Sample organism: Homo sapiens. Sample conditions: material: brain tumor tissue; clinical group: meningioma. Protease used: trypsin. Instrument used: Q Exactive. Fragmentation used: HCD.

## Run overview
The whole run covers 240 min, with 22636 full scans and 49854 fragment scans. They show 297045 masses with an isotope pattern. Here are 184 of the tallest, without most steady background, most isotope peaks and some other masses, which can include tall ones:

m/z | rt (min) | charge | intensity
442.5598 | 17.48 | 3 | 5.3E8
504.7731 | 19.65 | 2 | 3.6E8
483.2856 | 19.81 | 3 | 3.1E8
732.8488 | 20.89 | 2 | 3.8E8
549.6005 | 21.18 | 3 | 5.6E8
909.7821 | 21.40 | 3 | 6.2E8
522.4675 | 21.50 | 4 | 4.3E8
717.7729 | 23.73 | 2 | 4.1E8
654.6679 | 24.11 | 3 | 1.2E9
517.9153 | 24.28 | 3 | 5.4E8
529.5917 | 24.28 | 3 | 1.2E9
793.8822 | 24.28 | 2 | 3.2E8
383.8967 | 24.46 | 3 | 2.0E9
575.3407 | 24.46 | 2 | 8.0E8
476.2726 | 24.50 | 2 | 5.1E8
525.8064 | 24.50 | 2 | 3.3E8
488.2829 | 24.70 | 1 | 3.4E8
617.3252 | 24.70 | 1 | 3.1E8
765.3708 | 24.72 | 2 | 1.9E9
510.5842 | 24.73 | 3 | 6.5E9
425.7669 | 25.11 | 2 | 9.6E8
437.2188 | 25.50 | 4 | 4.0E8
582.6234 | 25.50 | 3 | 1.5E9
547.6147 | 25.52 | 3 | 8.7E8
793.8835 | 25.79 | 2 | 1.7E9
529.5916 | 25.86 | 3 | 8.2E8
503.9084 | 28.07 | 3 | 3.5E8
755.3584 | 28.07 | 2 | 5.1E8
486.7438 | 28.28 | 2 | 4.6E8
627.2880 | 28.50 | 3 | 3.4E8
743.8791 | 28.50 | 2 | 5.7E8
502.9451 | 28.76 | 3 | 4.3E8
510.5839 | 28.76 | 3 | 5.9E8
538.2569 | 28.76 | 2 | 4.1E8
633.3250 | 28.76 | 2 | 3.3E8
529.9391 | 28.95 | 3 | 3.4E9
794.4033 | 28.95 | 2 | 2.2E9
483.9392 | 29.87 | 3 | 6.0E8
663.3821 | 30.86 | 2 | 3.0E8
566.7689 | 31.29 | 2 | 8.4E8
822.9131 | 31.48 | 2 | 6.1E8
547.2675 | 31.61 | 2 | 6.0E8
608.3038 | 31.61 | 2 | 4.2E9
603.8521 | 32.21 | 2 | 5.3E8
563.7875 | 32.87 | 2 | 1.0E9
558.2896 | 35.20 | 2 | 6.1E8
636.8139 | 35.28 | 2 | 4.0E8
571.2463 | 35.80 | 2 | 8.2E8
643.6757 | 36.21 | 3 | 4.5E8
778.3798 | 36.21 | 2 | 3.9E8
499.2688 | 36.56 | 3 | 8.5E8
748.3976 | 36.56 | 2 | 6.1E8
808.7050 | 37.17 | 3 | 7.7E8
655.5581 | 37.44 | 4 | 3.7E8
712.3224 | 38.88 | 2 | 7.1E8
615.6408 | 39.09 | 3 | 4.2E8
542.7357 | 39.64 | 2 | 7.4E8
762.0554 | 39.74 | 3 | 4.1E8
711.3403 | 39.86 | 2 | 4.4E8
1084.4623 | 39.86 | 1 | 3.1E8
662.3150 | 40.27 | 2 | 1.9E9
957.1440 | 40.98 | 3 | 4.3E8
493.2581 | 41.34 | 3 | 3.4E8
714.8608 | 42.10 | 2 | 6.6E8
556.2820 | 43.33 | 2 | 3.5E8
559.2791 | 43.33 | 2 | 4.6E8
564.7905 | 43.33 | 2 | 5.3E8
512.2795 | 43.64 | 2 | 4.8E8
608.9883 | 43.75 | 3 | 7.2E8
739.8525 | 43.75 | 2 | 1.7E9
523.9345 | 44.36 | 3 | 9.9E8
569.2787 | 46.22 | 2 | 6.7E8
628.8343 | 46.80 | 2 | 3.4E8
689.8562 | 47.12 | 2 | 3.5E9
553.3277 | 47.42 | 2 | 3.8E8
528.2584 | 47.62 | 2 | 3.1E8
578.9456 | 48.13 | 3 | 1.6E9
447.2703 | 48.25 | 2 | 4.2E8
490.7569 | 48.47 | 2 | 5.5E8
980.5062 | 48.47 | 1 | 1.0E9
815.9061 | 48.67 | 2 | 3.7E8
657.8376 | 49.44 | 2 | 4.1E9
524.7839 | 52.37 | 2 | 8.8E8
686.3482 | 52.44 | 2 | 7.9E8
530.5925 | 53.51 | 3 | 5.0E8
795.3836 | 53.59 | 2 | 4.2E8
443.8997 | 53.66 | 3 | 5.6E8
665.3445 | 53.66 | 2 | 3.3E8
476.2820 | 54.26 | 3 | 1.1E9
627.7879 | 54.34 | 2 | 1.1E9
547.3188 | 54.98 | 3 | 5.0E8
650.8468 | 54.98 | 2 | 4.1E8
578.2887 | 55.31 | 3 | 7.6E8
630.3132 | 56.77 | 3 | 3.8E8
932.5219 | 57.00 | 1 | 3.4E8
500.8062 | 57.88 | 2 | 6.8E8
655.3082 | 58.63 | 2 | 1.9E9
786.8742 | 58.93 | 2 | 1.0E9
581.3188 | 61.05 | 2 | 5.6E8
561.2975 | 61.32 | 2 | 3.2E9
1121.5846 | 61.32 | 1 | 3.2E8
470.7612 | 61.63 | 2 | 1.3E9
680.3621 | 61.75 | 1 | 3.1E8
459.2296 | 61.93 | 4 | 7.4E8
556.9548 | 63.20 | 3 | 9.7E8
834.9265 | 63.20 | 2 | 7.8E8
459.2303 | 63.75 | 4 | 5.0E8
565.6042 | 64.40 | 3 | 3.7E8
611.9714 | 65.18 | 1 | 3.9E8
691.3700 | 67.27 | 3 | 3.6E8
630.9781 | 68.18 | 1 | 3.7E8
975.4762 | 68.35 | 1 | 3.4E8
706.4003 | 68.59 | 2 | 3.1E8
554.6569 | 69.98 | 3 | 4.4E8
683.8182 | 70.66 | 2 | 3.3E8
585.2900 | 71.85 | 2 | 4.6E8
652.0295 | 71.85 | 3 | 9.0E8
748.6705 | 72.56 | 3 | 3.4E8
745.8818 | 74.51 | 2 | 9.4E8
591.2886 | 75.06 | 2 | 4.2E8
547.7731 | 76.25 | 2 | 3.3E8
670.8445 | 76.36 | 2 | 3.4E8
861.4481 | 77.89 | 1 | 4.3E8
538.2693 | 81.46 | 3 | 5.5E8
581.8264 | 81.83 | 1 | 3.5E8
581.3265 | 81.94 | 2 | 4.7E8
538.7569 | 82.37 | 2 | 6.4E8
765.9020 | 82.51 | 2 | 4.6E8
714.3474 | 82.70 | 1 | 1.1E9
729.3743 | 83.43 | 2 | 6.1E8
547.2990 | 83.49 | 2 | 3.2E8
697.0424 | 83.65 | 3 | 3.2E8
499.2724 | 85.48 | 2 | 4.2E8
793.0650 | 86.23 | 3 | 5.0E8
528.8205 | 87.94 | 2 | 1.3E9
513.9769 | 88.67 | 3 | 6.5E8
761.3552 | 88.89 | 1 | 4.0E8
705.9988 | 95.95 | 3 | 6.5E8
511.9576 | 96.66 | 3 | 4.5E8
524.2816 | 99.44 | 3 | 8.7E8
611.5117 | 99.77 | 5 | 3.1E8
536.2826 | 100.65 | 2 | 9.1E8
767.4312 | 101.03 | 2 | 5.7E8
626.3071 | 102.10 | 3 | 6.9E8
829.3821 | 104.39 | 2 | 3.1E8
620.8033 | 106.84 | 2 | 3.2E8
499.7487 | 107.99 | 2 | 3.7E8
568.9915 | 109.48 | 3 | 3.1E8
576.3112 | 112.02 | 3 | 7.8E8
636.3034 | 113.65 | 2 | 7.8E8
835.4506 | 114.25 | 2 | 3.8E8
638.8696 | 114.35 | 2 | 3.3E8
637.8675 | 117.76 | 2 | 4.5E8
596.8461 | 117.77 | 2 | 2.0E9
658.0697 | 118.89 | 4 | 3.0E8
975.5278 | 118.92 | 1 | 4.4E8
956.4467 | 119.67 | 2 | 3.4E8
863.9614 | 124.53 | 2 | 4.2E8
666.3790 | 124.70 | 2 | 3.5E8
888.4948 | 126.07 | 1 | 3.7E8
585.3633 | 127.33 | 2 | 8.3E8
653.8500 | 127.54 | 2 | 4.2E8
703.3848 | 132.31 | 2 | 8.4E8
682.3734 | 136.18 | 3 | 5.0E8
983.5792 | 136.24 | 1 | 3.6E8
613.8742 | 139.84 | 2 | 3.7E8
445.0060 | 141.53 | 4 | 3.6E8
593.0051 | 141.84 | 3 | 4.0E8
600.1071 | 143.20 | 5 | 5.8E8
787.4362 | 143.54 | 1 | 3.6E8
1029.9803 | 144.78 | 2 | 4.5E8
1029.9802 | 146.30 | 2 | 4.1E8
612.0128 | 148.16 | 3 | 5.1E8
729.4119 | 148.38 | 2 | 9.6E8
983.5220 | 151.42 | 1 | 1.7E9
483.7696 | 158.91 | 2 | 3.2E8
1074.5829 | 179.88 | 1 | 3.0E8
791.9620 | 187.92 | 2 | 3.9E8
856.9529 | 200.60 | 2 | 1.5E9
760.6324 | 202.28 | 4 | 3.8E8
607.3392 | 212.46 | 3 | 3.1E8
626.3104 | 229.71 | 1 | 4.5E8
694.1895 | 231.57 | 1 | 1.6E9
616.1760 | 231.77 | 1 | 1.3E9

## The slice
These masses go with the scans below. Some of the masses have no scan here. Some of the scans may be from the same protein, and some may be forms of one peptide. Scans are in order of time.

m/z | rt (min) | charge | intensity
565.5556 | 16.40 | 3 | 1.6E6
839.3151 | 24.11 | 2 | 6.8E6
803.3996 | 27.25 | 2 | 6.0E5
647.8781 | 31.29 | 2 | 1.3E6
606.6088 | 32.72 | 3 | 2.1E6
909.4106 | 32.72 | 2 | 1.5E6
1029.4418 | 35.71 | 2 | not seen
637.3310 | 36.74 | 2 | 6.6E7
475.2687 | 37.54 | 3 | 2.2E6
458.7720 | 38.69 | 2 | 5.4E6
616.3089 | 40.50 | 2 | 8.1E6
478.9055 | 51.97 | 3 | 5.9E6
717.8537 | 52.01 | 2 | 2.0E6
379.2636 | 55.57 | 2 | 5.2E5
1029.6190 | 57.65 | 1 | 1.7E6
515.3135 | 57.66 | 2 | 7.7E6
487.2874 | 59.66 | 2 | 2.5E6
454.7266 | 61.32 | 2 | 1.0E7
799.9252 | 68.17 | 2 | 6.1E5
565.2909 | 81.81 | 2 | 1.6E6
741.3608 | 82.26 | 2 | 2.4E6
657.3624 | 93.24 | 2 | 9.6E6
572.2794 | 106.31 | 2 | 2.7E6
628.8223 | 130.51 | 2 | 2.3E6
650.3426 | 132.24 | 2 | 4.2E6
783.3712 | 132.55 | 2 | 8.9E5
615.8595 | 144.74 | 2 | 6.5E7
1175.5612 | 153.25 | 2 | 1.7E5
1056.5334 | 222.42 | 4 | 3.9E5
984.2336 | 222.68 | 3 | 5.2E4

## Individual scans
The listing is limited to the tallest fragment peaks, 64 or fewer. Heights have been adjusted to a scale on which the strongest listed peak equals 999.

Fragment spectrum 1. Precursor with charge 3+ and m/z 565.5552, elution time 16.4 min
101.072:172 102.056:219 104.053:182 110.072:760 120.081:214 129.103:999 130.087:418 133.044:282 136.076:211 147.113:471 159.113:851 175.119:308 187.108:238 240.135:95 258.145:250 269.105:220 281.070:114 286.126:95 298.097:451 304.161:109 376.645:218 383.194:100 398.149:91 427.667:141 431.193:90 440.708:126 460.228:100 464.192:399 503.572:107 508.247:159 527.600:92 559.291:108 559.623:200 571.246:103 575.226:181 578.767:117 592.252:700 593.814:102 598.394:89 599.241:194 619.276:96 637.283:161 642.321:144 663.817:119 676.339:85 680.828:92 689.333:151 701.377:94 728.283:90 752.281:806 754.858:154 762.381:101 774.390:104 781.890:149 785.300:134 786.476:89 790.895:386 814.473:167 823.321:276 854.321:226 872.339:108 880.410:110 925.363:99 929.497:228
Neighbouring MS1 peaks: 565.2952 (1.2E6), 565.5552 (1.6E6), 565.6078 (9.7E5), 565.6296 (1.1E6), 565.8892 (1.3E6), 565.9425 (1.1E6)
Fragment annotation:
y1	175.119
y2	304.161
y3	464.192
y4	592.252
y5	752.281
y5++	376.645
y6	823.321
b2	298.097
b5	599.241
b6	728.283
b7	785.300
b8	872.339
y4-NH3	575.226
b8-H2O	854.321
b8-H2O++	427.667
b9-H2O	925.363
a1	133.044
a5	571.246
PGFE internal	431.193
imm. Q	101.072
imm. E	102.056
imm. H	110.072
imm. F	120.081
Peptide candidates:
- C(cam)HPGFEGSAC(cam)QC(cam)ER, probability 0.99

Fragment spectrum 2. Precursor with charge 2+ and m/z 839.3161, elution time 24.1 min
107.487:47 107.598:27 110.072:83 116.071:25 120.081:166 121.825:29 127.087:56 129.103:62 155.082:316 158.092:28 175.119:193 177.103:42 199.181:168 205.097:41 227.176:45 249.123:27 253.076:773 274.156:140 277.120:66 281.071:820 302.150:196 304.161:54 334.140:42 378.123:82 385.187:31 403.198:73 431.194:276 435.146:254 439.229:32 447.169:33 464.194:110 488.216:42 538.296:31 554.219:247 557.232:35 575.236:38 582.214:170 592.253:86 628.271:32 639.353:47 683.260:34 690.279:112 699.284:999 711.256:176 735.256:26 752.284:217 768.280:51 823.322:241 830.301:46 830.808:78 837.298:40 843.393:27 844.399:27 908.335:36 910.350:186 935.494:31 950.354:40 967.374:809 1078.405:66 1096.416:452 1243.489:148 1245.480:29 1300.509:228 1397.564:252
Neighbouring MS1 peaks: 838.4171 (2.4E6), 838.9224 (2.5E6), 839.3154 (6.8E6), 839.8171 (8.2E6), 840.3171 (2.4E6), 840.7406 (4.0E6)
Relative to scan 1, the neutral mass is about 17.03 Da lighter. Shared peaks include scan 1's y1, y2, y3, y4, y5 and y6. Moved by the same mass: that scan's b2 to 281.071, b5 to 582.214, b6 to 711.256, b7 to 768.280.
Fragment annotation:
y1	175.119
y2	304.161
y3	464.194
y4	592.253
y5	752.284
y6	823.322
y7	910.350
y8	967.374
y9	1096.416
y10	1243.489
y11	1300.509
y12	1397.564
y12++	699.284
b2	281.071
b3	378.123
b4	435.146
b5	582.214
b6	711.256
b7	768.280
y1-NH3	158.092
y3-NH3	447.169
y5-NH3	735.256
y8-NH3	950.354
y9-H2O	1078.405
y12-H2O++	690.279
b8-H2O	837.298
b9-H2O	908.335
a2	253.076
a5	554.219
a6	683.260
parent-NH3++	830.808
PG-CO internal	127.087
PG internal	155.082
GF-CO internal	177.103
GF internal	205.097
FE-CO internal	249.123
FE internal	277.120
PGF internal	302.150
GFE internal	334.140
PGFE internal	431.194
PGFEG internal	488.216
imm. H	110.072
imm. F	120.081
Peptide candidates:
- C(pyrocam)HPGFEGSAC(cam)QC(cam)ER, probability 0.75
- anything else, probability 0.25

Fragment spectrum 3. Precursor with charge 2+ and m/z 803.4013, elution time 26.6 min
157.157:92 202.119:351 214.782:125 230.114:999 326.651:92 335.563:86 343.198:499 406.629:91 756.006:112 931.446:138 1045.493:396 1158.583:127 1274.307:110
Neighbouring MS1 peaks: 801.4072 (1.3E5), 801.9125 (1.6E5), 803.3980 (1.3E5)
Fragment annotation: none made
Peptide candidates: no reliable match

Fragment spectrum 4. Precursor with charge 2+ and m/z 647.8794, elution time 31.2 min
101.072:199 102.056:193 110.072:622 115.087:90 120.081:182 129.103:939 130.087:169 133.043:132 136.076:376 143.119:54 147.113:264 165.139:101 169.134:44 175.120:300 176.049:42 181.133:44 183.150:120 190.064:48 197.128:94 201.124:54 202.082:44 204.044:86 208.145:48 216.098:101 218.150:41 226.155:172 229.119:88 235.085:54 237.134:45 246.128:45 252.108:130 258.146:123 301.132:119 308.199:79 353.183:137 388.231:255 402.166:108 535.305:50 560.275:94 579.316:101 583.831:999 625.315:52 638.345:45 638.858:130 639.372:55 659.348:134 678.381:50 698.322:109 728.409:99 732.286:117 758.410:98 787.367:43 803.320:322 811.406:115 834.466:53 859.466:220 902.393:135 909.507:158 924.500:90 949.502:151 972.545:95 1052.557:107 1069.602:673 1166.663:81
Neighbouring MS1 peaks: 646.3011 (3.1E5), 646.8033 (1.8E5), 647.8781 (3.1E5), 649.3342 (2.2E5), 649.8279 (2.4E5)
Fragment annotation:
y1	175.120
y4	388.231
y6	560.275
y7	659.348
y8	758.410
y9	859.466
y10	972.545
y11	1069.602
y11++	535.305
y12	1166.663
y12++	583.831
b2	226.155
b2-H2O	208.145
parent-NH3++	639.372
PPI internal	308.199
Peptide candidates:
- KPPITVVGDVGGR, probability 0.99

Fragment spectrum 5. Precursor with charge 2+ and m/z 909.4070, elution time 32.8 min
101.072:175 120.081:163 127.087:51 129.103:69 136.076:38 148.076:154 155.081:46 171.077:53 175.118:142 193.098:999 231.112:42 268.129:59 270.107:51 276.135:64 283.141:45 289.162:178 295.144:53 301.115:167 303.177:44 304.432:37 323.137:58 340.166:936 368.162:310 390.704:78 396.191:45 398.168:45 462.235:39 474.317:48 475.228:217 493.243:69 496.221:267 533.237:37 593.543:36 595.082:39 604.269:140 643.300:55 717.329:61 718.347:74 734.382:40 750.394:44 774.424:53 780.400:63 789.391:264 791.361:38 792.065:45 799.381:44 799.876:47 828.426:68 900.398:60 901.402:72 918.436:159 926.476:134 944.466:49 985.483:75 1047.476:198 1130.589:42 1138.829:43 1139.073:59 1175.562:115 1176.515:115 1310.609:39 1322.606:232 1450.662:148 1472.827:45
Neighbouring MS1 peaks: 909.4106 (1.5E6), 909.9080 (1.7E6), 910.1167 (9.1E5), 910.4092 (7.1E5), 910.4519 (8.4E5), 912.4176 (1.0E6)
Fragment annotation:
y1	175.118
y2	289.162
y4	475.228
y5	604.269
y7	789.391
y8	918.436
y9	1047.476
y11	1322.606
y12	1450.662
y13++	799.381
b2	368.162
b3	496.221
b4	643.300
b6	900.398
y8-NH3	901.402
y12-NH3++	717.329
a1	193.098
a2	340.166
FQ internal	276.135
GEN internal	301.115
QFQE internal	533.237
imm. Q	101.072
imm. F	120.081
imm. Y	136.076
y13++ isotope	799.876
Peptide candidates:
- (cam)-YFQFQEEGKEGENR, probability 0.90

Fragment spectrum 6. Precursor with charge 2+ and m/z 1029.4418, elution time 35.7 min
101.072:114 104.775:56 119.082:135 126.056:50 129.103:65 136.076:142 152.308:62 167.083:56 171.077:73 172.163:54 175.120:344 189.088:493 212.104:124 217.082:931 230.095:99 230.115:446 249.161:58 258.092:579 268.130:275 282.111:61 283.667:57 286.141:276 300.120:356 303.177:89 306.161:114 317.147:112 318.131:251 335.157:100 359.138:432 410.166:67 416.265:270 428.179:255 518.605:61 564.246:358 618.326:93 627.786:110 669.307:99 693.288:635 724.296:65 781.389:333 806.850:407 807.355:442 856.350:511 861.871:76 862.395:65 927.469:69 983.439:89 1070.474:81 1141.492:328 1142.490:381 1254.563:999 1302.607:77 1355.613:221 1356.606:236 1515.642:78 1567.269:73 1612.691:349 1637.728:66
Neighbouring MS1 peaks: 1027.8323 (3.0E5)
Fragment annotation:
y1	175.120
y2	303.177
y3	416.265
y5	618.326
y6	781.389
y8	983.439
y9	1070.474
y11	1254.563
y11++	627.786
y12	1355.613
y13	1515.642
y14	1612.691
y14++	806.850
b2	217.082
b3	318.131
y12-H2O++	669.307
y15-H2O++	861.871
b3-H2O	300.120
b4-H2O	428.179
a2	189.088
TQ-H2O internal	212.104
PC(cam)-CO internal	230.095
TQ internal	230.115
PC(cam) internal	258.092
TPS-H2O internal	268.130
TPS internal	286.141
PC(cam)T internal	359.138
imm. Q	101.072
imm. Y	136.076
y14++ isotope	807.355
y12 isotope	1356.606
Peptide candidates:
- SETQPC(cam)TPSSSDYSDLQR, probability 0.99

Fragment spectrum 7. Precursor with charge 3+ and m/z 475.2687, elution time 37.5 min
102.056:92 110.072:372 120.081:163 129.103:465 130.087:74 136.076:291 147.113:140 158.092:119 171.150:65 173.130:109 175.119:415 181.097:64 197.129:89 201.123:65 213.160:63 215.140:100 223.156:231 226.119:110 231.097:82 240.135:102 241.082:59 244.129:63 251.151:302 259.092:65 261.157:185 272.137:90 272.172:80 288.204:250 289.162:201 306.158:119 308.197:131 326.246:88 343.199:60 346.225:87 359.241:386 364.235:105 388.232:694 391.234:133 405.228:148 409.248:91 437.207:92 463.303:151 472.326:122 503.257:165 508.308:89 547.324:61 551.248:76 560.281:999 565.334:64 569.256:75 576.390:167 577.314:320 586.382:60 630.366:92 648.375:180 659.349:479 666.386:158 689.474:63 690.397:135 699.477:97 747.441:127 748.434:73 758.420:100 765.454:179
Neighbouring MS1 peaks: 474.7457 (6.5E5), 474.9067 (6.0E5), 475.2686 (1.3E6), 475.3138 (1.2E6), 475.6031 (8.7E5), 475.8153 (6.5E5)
Against scan 4, the neutral mass is about 129.04 Da heavier. The peaks in common include scan 4's y1, y4, y6, y7 and y8.
Fragment annotation:
y1	175.119
y3	289.162
y4	388.232
y5	503.257
y6	560.281
y7	659.349
y8	758.420
b5	565.334
b6	666.386
b7	765.454
y1-NH3	158.092
y3-NH3	272.137
b2-H2O	240.135
b5-H2O	547.324
b6-H2O	648.375
b7-H2O	747.441
a1	102.056
TV-CO internal	173.130
IT-H2O internal	197.129
TV internal	201.123
IT internal	215.140
PPI internal	308.197
PPIT internal	409.248
Peptide candidates:
- EKPPITVVGDVGGR, probability 0.99

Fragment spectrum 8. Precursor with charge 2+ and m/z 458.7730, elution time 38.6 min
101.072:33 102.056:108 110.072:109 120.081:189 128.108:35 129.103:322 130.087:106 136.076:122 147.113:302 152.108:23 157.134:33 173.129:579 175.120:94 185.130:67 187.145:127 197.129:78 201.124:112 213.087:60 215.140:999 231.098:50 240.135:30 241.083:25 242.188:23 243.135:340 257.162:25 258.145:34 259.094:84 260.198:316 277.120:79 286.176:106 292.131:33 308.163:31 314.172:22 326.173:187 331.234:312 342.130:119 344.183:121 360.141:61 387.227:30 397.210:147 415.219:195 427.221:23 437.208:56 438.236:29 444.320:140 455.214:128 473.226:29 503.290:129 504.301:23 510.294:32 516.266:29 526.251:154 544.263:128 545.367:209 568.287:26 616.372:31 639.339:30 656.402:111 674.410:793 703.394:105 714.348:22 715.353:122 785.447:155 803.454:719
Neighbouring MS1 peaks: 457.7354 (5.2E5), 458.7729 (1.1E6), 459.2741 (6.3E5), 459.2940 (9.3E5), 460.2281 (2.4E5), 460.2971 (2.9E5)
Fragment annotation:
y1	147.113
y2	260.198
y3	331.234
y4	444.320
y5	545.367
y6	674.410
y7	803.454
b2	243.135
b4	473.226
y1-H2O	129.103
y1-NH3	130.087
y2-H2O	242.188
y6-H2O	656.402
y7-H2O	785.447
b4-H2O	455.214
b6-H2O	639.339
a2	215.140
a3	344.183
LA-CO internal	157.134
LA internal	185.130
ET-H2O internal	213.087
ET internal	231.098
EE-H2O internal	241.083
EE internal	259.094
TLA internal	286.176
EET-H2O internal	342.130
EET internal	360.141
ETLA internal	415.219
imm. E	102.056
Peptide candidates:
- IEETLALK, probability 0.99

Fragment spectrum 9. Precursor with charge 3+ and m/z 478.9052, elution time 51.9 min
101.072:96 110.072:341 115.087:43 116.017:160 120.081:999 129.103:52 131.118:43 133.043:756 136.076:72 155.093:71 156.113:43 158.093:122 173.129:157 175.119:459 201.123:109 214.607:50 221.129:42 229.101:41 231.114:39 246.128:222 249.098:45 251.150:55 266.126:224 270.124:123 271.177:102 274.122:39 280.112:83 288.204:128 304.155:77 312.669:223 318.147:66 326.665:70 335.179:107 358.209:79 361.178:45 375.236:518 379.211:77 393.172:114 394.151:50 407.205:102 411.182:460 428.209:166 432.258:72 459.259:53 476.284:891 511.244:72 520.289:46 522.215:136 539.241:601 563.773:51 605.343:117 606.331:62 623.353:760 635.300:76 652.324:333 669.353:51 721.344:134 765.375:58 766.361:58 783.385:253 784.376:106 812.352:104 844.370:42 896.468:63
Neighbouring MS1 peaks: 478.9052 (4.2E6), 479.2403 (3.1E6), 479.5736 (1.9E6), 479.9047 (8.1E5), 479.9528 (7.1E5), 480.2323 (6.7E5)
Fragment annotation:
y1	175.119
y2	288.204
y3	375.236
y4	476.284
y5	623.353
y6	783.385
y7	896.468
b2	274.122
b3	411.182
b4	539.241
b4++	270.124
b5	652.324
b5++	326.665
b6	812.352
y1-NH3	158.093
y2-NH3	271.177
y3-NH3	358.209
y4-NH3	459.259
y5-H2O	605.343
y5-NH3	606.331
y6-H2O	765.375
y6-NH3	766.361
b3-H2O	393.172
b4-NH3	522.215
b5-NH3	635.300
a1	133.043
a2	246.128
a4	511.244
SL-CO internal	173.129
SL internal	201.123
IH internal	251.150
HQ internal	266.126
IHQ internal	379.211
imm. Q	101.072
imm. H	110.072
imm. F	120.081
Peptide candidates:
- C(cam)IHQLC(cam)FTSLR, probability 0.99

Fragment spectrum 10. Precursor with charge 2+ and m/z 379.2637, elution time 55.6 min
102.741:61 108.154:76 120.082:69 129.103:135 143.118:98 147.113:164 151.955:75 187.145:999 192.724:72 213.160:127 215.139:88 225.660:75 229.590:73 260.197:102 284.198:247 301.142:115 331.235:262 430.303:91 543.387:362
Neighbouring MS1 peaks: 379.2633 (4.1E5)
Fragment annotation:
y1	147.113
y4	430.303
y5	543.387
b2	215.139
y1-H2O	129.103
a2	187.145
LV internal	213.160
ALV internal	284.198
Peptide candidates:
- LTLALVK, probability 0.40
- TLLVALK, probability 0.15
- anything else, probability 0.45
More than one sequence is compatible with the scan.

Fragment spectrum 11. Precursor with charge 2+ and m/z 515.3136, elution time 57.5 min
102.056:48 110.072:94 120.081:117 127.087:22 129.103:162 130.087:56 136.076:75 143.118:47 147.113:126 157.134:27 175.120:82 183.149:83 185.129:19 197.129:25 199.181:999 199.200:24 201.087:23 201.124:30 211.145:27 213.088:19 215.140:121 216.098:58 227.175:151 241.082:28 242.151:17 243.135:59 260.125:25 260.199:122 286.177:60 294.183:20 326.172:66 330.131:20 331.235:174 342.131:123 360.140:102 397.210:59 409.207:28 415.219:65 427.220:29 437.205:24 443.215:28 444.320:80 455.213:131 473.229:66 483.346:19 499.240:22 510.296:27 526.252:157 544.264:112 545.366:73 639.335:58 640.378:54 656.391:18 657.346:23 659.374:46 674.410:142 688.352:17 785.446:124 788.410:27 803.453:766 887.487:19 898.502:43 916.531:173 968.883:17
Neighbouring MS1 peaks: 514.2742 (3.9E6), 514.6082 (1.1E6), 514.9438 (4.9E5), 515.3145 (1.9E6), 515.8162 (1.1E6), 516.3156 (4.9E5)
Against scan 8, the neutral mass is about 113.08 Da heavier. Recurring here: scan 8's y1, y2, y3, y4, y5, y6 and y7.
Fragment annotation:
y1	147.113
y2	260.199
y3	331.235
y4	444.320
y5	545.366
y6	674.410
y7	803.453
y8	916.531
b2	227.175
y1-H2O	129.103
y1-NH3	130.087
y6-H2O	656.391
y7-H2O	785.446
a2	199.181
LA-CO internal	157.134
LA internal	185.129
TL-H2O internal	197.129
TL internal	215.140
IE internal	243.135
TLA internal	286.177
EET-H2O internal	342.131
EET internal	360.140
ETLA internal	415.219
IEET internal	473.229
imm. E	102.056
Peptide candidates:
- IIEETLALK, probability 0.99

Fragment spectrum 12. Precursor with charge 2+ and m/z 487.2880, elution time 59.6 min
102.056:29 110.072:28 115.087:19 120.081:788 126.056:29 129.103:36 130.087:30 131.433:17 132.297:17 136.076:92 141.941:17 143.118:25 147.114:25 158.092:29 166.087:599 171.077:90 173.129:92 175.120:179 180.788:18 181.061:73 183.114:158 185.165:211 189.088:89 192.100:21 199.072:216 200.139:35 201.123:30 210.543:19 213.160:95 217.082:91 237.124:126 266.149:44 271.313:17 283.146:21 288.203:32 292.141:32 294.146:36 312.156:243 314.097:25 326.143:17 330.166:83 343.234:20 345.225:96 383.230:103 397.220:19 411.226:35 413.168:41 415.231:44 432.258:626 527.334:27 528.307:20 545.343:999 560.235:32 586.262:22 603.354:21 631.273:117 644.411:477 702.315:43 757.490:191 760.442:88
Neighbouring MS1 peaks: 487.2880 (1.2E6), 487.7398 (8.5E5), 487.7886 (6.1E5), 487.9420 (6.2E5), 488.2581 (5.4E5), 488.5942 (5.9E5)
Fragment annotation:
y1	175.120
y2	288.203
y3	345.225
y4	432.258
y5	545.343
y6	644.411
y7	757.490
b2	217.082
b3	330.166
y1-NH3	158.092
y4-NH3	415.231
y5-H2O	527.334
y5-NH3	528.307
b2-H2O	199.072
b3-H2O	312.156
b4-H2O	411.226
a1	102.056
a2	189.088
SL-CO internal	173.129
SL-H2O internal	183.114
LV-CO internal	185.165
SL internal	201.123
LV internal	213.160
Peptide candidates:
- ESLVISGLR, probability 0.99

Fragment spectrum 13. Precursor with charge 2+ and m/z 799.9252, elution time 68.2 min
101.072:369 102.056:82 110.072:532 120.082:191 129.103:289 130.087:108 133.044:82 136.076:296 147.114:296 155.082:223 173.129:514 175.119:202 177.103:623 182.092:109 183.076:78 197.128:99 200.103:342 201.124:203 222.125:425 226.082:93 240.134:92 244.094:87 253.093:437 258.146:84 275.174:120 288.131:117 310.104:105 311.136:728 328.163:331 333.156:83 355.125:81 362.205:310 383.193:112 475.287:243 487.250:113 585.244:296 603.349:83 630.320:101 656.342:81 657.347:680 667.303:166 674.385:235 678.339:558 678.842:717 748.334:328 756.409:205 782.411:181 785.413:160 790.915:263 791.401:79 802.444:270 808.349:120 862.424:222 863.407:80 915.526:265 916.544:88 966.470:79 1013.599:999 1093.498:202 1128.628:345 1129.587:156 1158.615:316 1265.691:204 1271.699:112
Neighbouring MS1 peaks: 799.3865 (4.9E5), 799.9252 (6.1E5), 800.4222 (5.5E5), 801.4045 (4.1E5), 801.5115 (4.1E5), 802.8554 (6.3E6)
Fragment annotation:
y1	147.114
y2	275.174
y3	362.205
y4	475.287
y5	603.349
y6	674.385
y7	802.444
y8	915.526
y10	1158.615
y11	1271.699
b2	200.103
b3	328.163
y1-H2O	129.103
y1-NH3	130.087
y2-NH3	258.146
y7-NH3	785.413
b2-H2O	182.092
b2-NH3	183.076
b3-NH3	311.136
b6-NH3	667.303
a1	101.072
imm. E	102.056
Peptide candidates:
- QAQLNELQAQLSQK, probability 0.99

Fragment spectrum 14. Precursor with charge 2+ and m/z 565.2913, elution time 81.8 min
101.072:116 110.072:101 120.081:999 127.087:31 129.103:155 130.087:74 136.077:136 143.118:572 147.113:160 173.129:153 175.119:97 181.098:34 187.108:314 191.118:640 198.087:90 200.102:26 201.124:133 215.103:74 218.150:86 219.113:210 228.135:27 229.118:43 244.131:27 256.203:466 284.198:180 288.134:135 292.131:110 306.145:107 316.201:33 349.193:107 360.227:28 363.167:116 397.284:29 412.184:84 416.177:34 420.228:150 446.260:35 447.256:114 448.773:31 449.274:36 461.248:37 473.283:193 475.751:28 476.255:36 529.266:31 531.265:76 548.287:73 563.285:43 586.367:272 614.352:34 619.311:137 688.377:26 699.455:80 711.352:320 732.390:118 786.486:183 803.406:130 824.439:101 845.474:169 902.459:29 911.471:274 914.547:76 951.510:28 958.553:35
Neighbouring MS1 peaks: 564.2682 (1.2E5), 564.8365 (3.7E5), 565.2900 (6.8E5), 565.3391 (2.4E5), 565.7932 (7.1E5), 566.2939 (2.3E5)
Fragment annotation:
y1	147.113
y2	218.150
y3	349.193
y4	420.228
y5	548.287
y6	711.352
y7	824.439
y8	911.471
b2	219.113
b3	306.145
y1-H2O	129.103
y1-NH3	130.087
y2-NH3	201.124
y5-NH3	531.265
b3-H2O	288.134
a2	191.118
QA internal	200.102
YQ internal	292.131
YQA internal	363.167
imm. Q	101.072
imm. F	120.081
imm. Y	136.077
Peptide candidates:
- AFSLYQAMAK, probability 0.99

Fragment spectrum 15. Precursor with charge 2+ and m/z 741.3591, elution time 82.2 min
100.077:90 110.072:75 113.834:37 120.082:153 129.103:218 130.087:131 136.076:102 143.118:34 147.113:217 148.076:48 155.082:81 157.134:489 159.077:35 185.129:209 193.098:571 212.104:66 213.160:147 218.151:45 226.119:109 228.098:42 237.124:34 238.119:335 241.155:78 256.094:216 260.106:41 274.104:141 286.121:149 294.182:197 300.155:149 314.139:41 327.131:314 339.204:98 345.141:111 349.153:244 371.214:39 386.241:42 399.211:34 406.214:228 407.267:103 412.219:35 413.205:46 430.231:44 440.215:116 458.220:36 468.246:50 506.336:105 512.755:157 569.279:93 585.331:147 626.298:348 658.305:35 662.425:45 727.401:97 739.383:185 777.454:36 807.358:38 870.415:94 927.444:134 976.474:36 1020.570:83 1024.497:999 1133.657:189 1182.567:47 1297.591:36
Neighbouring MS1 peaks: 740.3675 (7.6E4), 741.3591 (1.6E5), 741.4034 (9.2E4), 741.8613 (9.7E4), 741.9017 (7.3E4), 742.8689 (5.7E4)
Fragment annotation:
y1	147.113
y2	218.151
y4	406.214
y5	569.279
y6	626.298
y7	739.383
y8	870.415
y9	927.444
y10	1024.497
y10++	512.755
y12	1182.567
y13	1297.591
b2	185.129
b3	300.155
b5	458.220
y1-H2O	129.103
y1-NH3	130.087
b5-H2O	440.215
a2	157.134
a5	430.231
PG internal	155.082
GT internal	159.077
DGT-H2O internal	256.094
GMA internal	260.106
DGT internal	274.104
PGM internal	286.121
imm. Y	136.076
Peptide candidates:
- ALDGTPGMIGYGMAK, probability 0.99

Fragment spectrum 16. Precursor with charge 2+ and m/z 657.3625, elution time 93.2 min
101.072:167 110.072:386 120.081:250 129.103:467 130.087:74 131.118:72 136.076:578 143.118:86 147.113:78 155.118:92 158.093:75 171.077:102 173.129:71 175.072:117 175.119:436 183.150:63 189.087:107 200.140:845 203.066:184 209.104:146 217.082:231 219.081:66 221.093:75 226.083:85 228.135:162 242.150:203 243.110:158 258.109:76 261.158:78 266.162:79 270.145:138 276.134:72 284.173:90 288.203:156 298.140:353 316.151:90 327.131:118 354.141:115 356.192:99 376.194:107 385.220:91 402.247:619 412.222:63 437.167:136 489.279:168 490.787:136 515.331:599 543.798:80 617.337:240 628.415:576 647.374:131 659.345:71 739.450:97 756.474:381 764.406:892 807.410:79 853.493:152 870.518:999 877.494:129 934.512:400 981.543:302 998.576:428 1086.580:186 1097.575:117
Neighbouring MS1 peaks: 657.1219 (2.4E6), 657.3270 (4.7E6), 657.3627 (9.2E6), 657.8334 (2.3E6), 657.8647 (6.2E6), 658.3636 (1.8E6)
Fragment annotation:
y1	175.119
y2	288.203
y3	402.247
y4	515.331
y5	628.415
y6	756.474
y7	870.518
y8	998.576
b2	203.066
b3	316.151
y1-NH3	158.093
y3-NH3	385.220
y6-NH3	739.450
y7-NH3	853.493
y8-NH3	981.543
b3-H2O	298.140
a2	175.072
IN-CO internal	200.140
IN internal	228.135
LQ internal	242.150
QN internal	243.110
LQN internal	356.192
imm. Q	101.072
Peptide candidates:
- DSLQNQLINIR, probability 0.99

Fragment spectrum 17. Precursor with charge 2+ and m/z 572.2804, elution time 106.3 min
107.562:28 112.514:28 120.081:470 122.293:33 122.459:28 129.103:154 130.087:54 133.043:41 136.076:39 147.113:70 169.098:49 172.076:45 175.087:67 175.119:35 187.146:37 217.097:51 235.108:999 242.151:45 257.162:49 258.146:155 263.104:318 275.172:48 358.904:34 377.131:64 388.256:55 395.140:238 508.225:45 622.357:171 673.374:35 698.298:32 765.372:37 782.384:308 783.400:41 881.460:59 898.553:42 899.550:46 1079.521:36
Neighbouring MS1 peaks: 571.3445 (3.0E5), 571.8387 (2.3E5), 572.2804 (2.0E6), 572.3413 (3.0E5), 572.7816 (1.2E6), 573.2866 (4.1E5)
Fragment annotation:
y1	147.113
y2	275.172
y3	388.256
y5	622.357
y6	782.384
y7	881.460
b2	263.104
y1-H2O	129.103
y1-NH3	130.087
y2-H2O	257.162
y2-NH3	258.146
y6-NH3	765.372
a2	235.108
LQ internal	242.151
C(cam)SF-H2O internal	377.131
C(cam)SF internal	395.140
C(cam)SFL internal	508.225
imm. F	120.081
imm. C(cam)	133.043
Peptide candidates:
- DFVC(cam)SFLQK, probability 0.99

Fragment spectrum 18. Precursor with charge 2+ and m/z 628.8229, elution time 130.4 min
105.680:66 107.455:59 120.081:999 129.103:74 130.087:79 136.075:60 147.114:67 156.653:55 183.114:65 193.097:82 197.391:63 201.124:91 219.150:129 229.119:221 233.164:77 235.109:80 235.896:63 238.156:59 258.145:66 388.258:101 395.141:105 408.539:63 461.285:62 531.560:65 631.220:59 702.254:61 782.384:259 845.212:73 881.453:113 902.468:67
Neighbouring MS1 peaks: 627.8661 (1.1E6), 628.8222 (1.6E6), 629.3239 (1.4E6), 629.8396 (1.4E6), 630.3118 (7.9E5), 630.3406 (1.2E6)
Relative to scan 17, this peptide measures about 113.09 Da heavier. Recurring here: that scan's y1, y3, y6 and y7.
Fragment annotation:
y1	147.114
y3	388.258
y6	782.384
y7	881.453
b2	229.119
y1-H2O	129.103
y1-NH3	130.087
y2-NH3	258.145
a2	201.124
SF internal	235.109
C(cam)SF internal	395.141
imm. F	120.081
Peptide candidates:
- LDFVC(cam)SFLQK, probability 0.99

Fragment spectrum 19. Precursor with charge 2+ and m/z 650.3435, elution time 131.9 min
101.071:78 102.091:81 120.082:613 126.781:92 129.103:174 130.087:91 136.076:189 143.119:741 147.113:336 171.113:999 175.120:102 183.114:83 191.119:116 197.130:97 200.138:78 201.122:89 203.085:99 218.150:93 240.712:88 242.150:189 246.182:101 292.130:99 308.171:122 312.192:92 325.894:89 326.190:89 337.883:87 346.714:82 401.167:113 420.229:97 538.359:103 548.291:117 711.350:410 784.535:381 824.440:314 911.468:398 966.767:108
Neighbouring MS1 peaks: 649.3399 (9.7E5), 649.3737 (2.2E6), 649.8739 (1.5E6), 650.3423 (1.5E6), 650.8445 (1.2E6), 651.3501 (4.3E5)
Relative to scan 14, the neutral mass is about 170.10 Da heavier. Recurring here: that scan's y1, y2, y4, y5, y6, y7 and y8.
Fragment annotation:
y1	147.113
y2	218.150
y4	420.229
y5	548.291
y6	711.350
y7	824.440
y8	911.468
b2	171.113
b3	242.150
y1-H2O	129.103
y1-NH3	130.087
y2-NH3	201.122
a2	143.119
AM internal	203.085
YQ internal	292.130
imm. Q	101.071
imm. F	120.082
imm. Y	136.076
Peptide candidates:
- GLAFSLYQAMAK, probability 0.99

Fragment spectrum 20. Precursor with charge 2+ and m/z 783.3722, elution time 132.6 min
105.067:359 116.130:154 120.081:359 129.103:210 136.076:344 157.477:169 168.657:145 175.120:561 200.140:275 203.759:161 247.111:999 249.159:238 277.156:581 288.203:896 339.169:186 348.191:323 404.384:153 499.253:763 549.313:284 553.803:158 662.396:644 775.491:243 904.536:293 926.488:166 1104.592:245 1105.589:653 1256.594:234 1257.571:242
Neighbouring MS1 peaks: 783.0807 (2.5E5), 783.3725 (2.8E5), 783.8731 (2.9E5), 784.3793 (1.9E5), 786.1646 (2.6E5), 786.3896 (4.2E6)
Fragment annotation:
y1	175.120
y2	288.203
y4	549.313
y5	662.396
y6	775.491
y7	904.536
imm. F	120.081
Peptide candidates:
- SC(cam)DGNQELLNFLR, probability 0.90

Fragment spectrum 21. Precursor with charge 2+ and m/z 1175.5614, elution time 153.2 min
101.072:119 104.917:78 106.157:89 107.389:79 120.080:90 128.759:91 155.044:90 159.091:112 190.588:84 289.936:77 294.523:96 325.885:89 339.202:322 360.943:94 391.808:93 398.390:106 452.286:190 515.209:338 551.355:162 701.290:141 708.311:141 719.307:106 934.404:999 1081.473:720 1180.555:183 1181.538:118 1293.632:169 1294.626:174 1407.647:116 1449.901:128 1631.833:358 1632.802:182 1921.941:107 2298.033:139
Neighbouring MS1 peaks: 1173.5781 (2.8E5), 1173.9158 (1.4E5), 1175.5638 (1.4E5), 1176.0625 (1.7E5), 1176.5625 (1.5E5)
Fragment annotation:
y6	708.311
y8	934.404
y9	1081.473
y10	1180.555
y11	1293.632
y14	1631.833
b7	719.307
b6-H2O	515.209
b7-H2O	701.290
PQI internal	339.202
PQIL internal	452.286
PQILV internal	551.355
imm. Q	101.072
imm. F	120.080
imm. W	159.091
y11 isotope	1294.626
Peptide candidates:
- TTSGGEWPQILVFPEGTC(cam)TNR, probability 0.90

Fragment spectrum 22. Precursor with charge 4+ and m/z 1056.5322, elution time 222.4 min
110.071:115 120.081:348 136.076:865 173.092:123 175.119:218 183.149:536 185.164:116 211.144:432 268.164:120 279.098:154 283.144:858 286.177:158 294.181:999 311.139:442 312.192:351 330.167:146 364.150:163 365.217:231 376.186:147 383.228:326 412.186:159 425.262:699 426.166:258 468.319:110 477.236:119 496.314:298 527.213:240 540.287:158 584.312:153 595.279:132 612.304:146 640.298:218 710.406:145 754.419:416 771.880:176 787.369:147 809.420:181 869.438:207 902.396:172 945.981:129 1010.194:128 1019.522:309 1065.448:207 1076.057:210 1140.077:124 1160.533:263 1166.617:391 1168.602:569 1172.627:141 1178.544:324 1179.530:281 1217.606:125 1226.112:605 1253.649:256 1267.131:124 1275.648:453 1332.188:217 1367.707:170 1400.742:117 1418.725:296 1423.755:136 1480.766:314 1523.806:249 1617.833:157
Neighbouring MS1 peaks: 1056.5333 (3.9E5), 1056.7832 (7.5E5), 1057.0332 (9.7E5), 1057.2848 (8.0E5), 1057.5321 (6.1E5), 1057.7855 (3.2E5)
Fragment annotation:
y1	175.119
y3	425.262
y4	540.287
y6	754.419
y7	869.438
y10	1166.617
y11	1253.649
y13	1423.755
y14	1480.766
y15	1617.833
y15++	809.420
y17++	945.981
y18++	1019.522
y19++	1076.057
y20++	1140.077
y21++	1168.602
y22++	1226.112
y23++	1275.648
y24++	1332.188
y25++	1367.707
b2	311.139
b3	412.186
b4	527.213
b5	640.298
b6	787.369
b7	902.396
b8	1065.448
b9	1178.544
y22-NH3++	1217.606
y23-NH3++	1267.131
b9-H2O	1160.533
a2	283.144
a5	612.304
TA internal	173.092
LP-CO internal	183.149
LP internal	211.144
LTA-H2O internal	268.164
DY internal	279.098
LTA internal	286.177
PLT-H2O internal	294.181
PLT internal	312.192
TDL internal	330.167
FTD internal	364.150
DLF internal	376.186
PLTA internal	383.228
FDY internal	426.166
FTDL internal	477.236
PLTAL internal	496.314
imm. H	110.071
imm. F	120.081
imm. Y	136.076
Peptide candidates:
- YFTDLFDYLPLTALVDGQIFC(cam)LHGGLSPSIDTLDHIR, probability 0.99

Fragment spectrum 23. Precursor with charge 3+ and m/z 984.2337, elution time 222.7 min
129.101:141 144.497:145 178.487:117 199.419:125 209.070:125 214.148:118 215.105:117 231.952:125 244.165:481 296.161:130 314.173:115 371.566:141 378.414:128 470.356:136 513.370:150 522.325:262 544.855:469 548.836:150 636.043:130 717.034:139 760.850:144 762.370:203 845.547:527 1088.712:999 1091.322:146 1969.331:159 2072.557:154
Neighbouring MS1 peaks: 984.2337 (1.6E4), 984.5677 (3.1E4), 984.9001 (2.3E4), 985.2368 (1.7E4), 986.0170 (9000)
Fragment annotation:
y2	244.165
y10	1088.712
y10++	544.855
b2	215.105
b3	314.173
b15++	762.370
y1-H2O	129.101
b3-H2O	296.161
Peptide candidates:
- VDVMAANGVIHMLDGILLPPTILPILPK, probability 0.60
- anything else, probability 0.40

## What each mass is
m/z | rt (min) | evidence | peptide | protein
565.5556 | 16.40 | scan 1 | C(cam)HPGFEGSAC(cam)QC(cam)ER | ITGB2
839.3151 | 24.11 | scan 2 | C(pyrocam)HPGFEGSAC(cam)QC(cam)ER (uncertain) | ITGB2, if the peptide is right
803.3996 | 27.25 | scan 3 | no label | -
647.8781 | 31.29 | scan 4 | KPPITVVGDVGGR | PRPSAP2 (or a close relative)
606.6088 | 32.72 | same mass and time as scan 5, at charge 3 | (cam)-YFQFQEEGKEGENR | ARPC2
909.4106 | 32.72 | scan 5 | (cam)-YFQFQEEGKEGENR | ARPC2
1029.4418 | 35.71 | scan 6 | SETQPC(cam)TPSSSDYSDLQR | VASP
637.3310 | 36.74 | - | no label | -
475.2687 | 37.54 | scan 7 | EKPPITVVGDVGGR | PRPSAP2 (or a close relative)
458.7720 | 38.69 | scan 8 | IEETLALK | ARPC2
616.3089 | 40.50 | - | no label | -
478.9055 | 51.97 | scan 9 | C(cam)IHQLC(cam)FTSLR | MFAP5
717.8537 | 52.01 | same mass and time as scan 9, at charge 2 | C(cam)IHQLC(cam)FTSLR | MFAP5
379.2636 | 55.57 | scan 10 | LTLALVK (only a guess) | -
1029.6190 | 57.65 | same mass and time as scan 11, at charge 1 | IIEETLALK | ARPC2
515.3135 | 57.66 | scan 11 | IIEETLALK | ARPC2
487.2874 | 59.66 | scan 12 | ESLVISGLR | INSR
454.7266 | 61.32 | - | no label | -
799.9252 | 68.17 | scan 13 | QAQLNELQAQLSQK | NUMA1
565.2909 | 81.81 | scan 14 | AFSLYQAMAK | SERPINH1
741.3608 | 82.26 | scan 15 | ALDGTPGMIGYGMAK | QDPR
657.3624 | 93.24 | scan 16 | DSLQNQLINIR | PLEKHA6
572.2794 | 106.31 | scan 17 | DFVC(cam)SFLQK | NUMA1
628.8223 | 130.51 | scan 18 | LDFVC(cam)SFLQK | NUMA1
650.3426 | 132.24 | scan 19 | GLAFSLYQAMAK | SERPINH1
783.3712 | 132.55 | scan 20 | SC(cam)DGNQELLNFLR | BAZ1B
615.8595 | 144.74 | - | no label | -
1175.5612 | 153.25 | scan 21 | TTSGGEWPQILVFPEGTC(cam)TNR | LPCAT2
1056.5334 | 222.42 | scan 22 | YFTDLFDYLPLTALVDGQIFC(cam)LHGGLSPSIDTLDHIR | PPP2CA (or a close relative)
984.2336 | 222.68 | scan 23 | VDVMAANGVIHMLDGILLPPTILPILPK (uncertain) | STAB1, if the peptide is right

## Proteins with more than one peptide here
- Scans 4 and 7: 2 peptides of Phosphoribosyl pyrophosphate synthase-associated protein 2 (PRPSAP2, O60256). These scans cover residues 250-263 of its 369 residues. Each could also come from a close relative.
- Scans 5, 8 and 11: 3 peptides of Actin-related protein 2/3 complex subunit 2 (ARPC2, O15144). These scans cover residues 10-18 and 128-141 of its 300 residues.
- Scans 13, 17 and 18: 3 peptides of Nuclear mitotic apparatus protein 1 (NUMA1, Q14980). These scans cover residues 61-70 and 1590-1603 of its 2115 residues.
- Scans 14 and 19: 2 peptides of Serpin H1 (SERPINH1, P50454). These scans cover residues 49-60 of its 418 residues.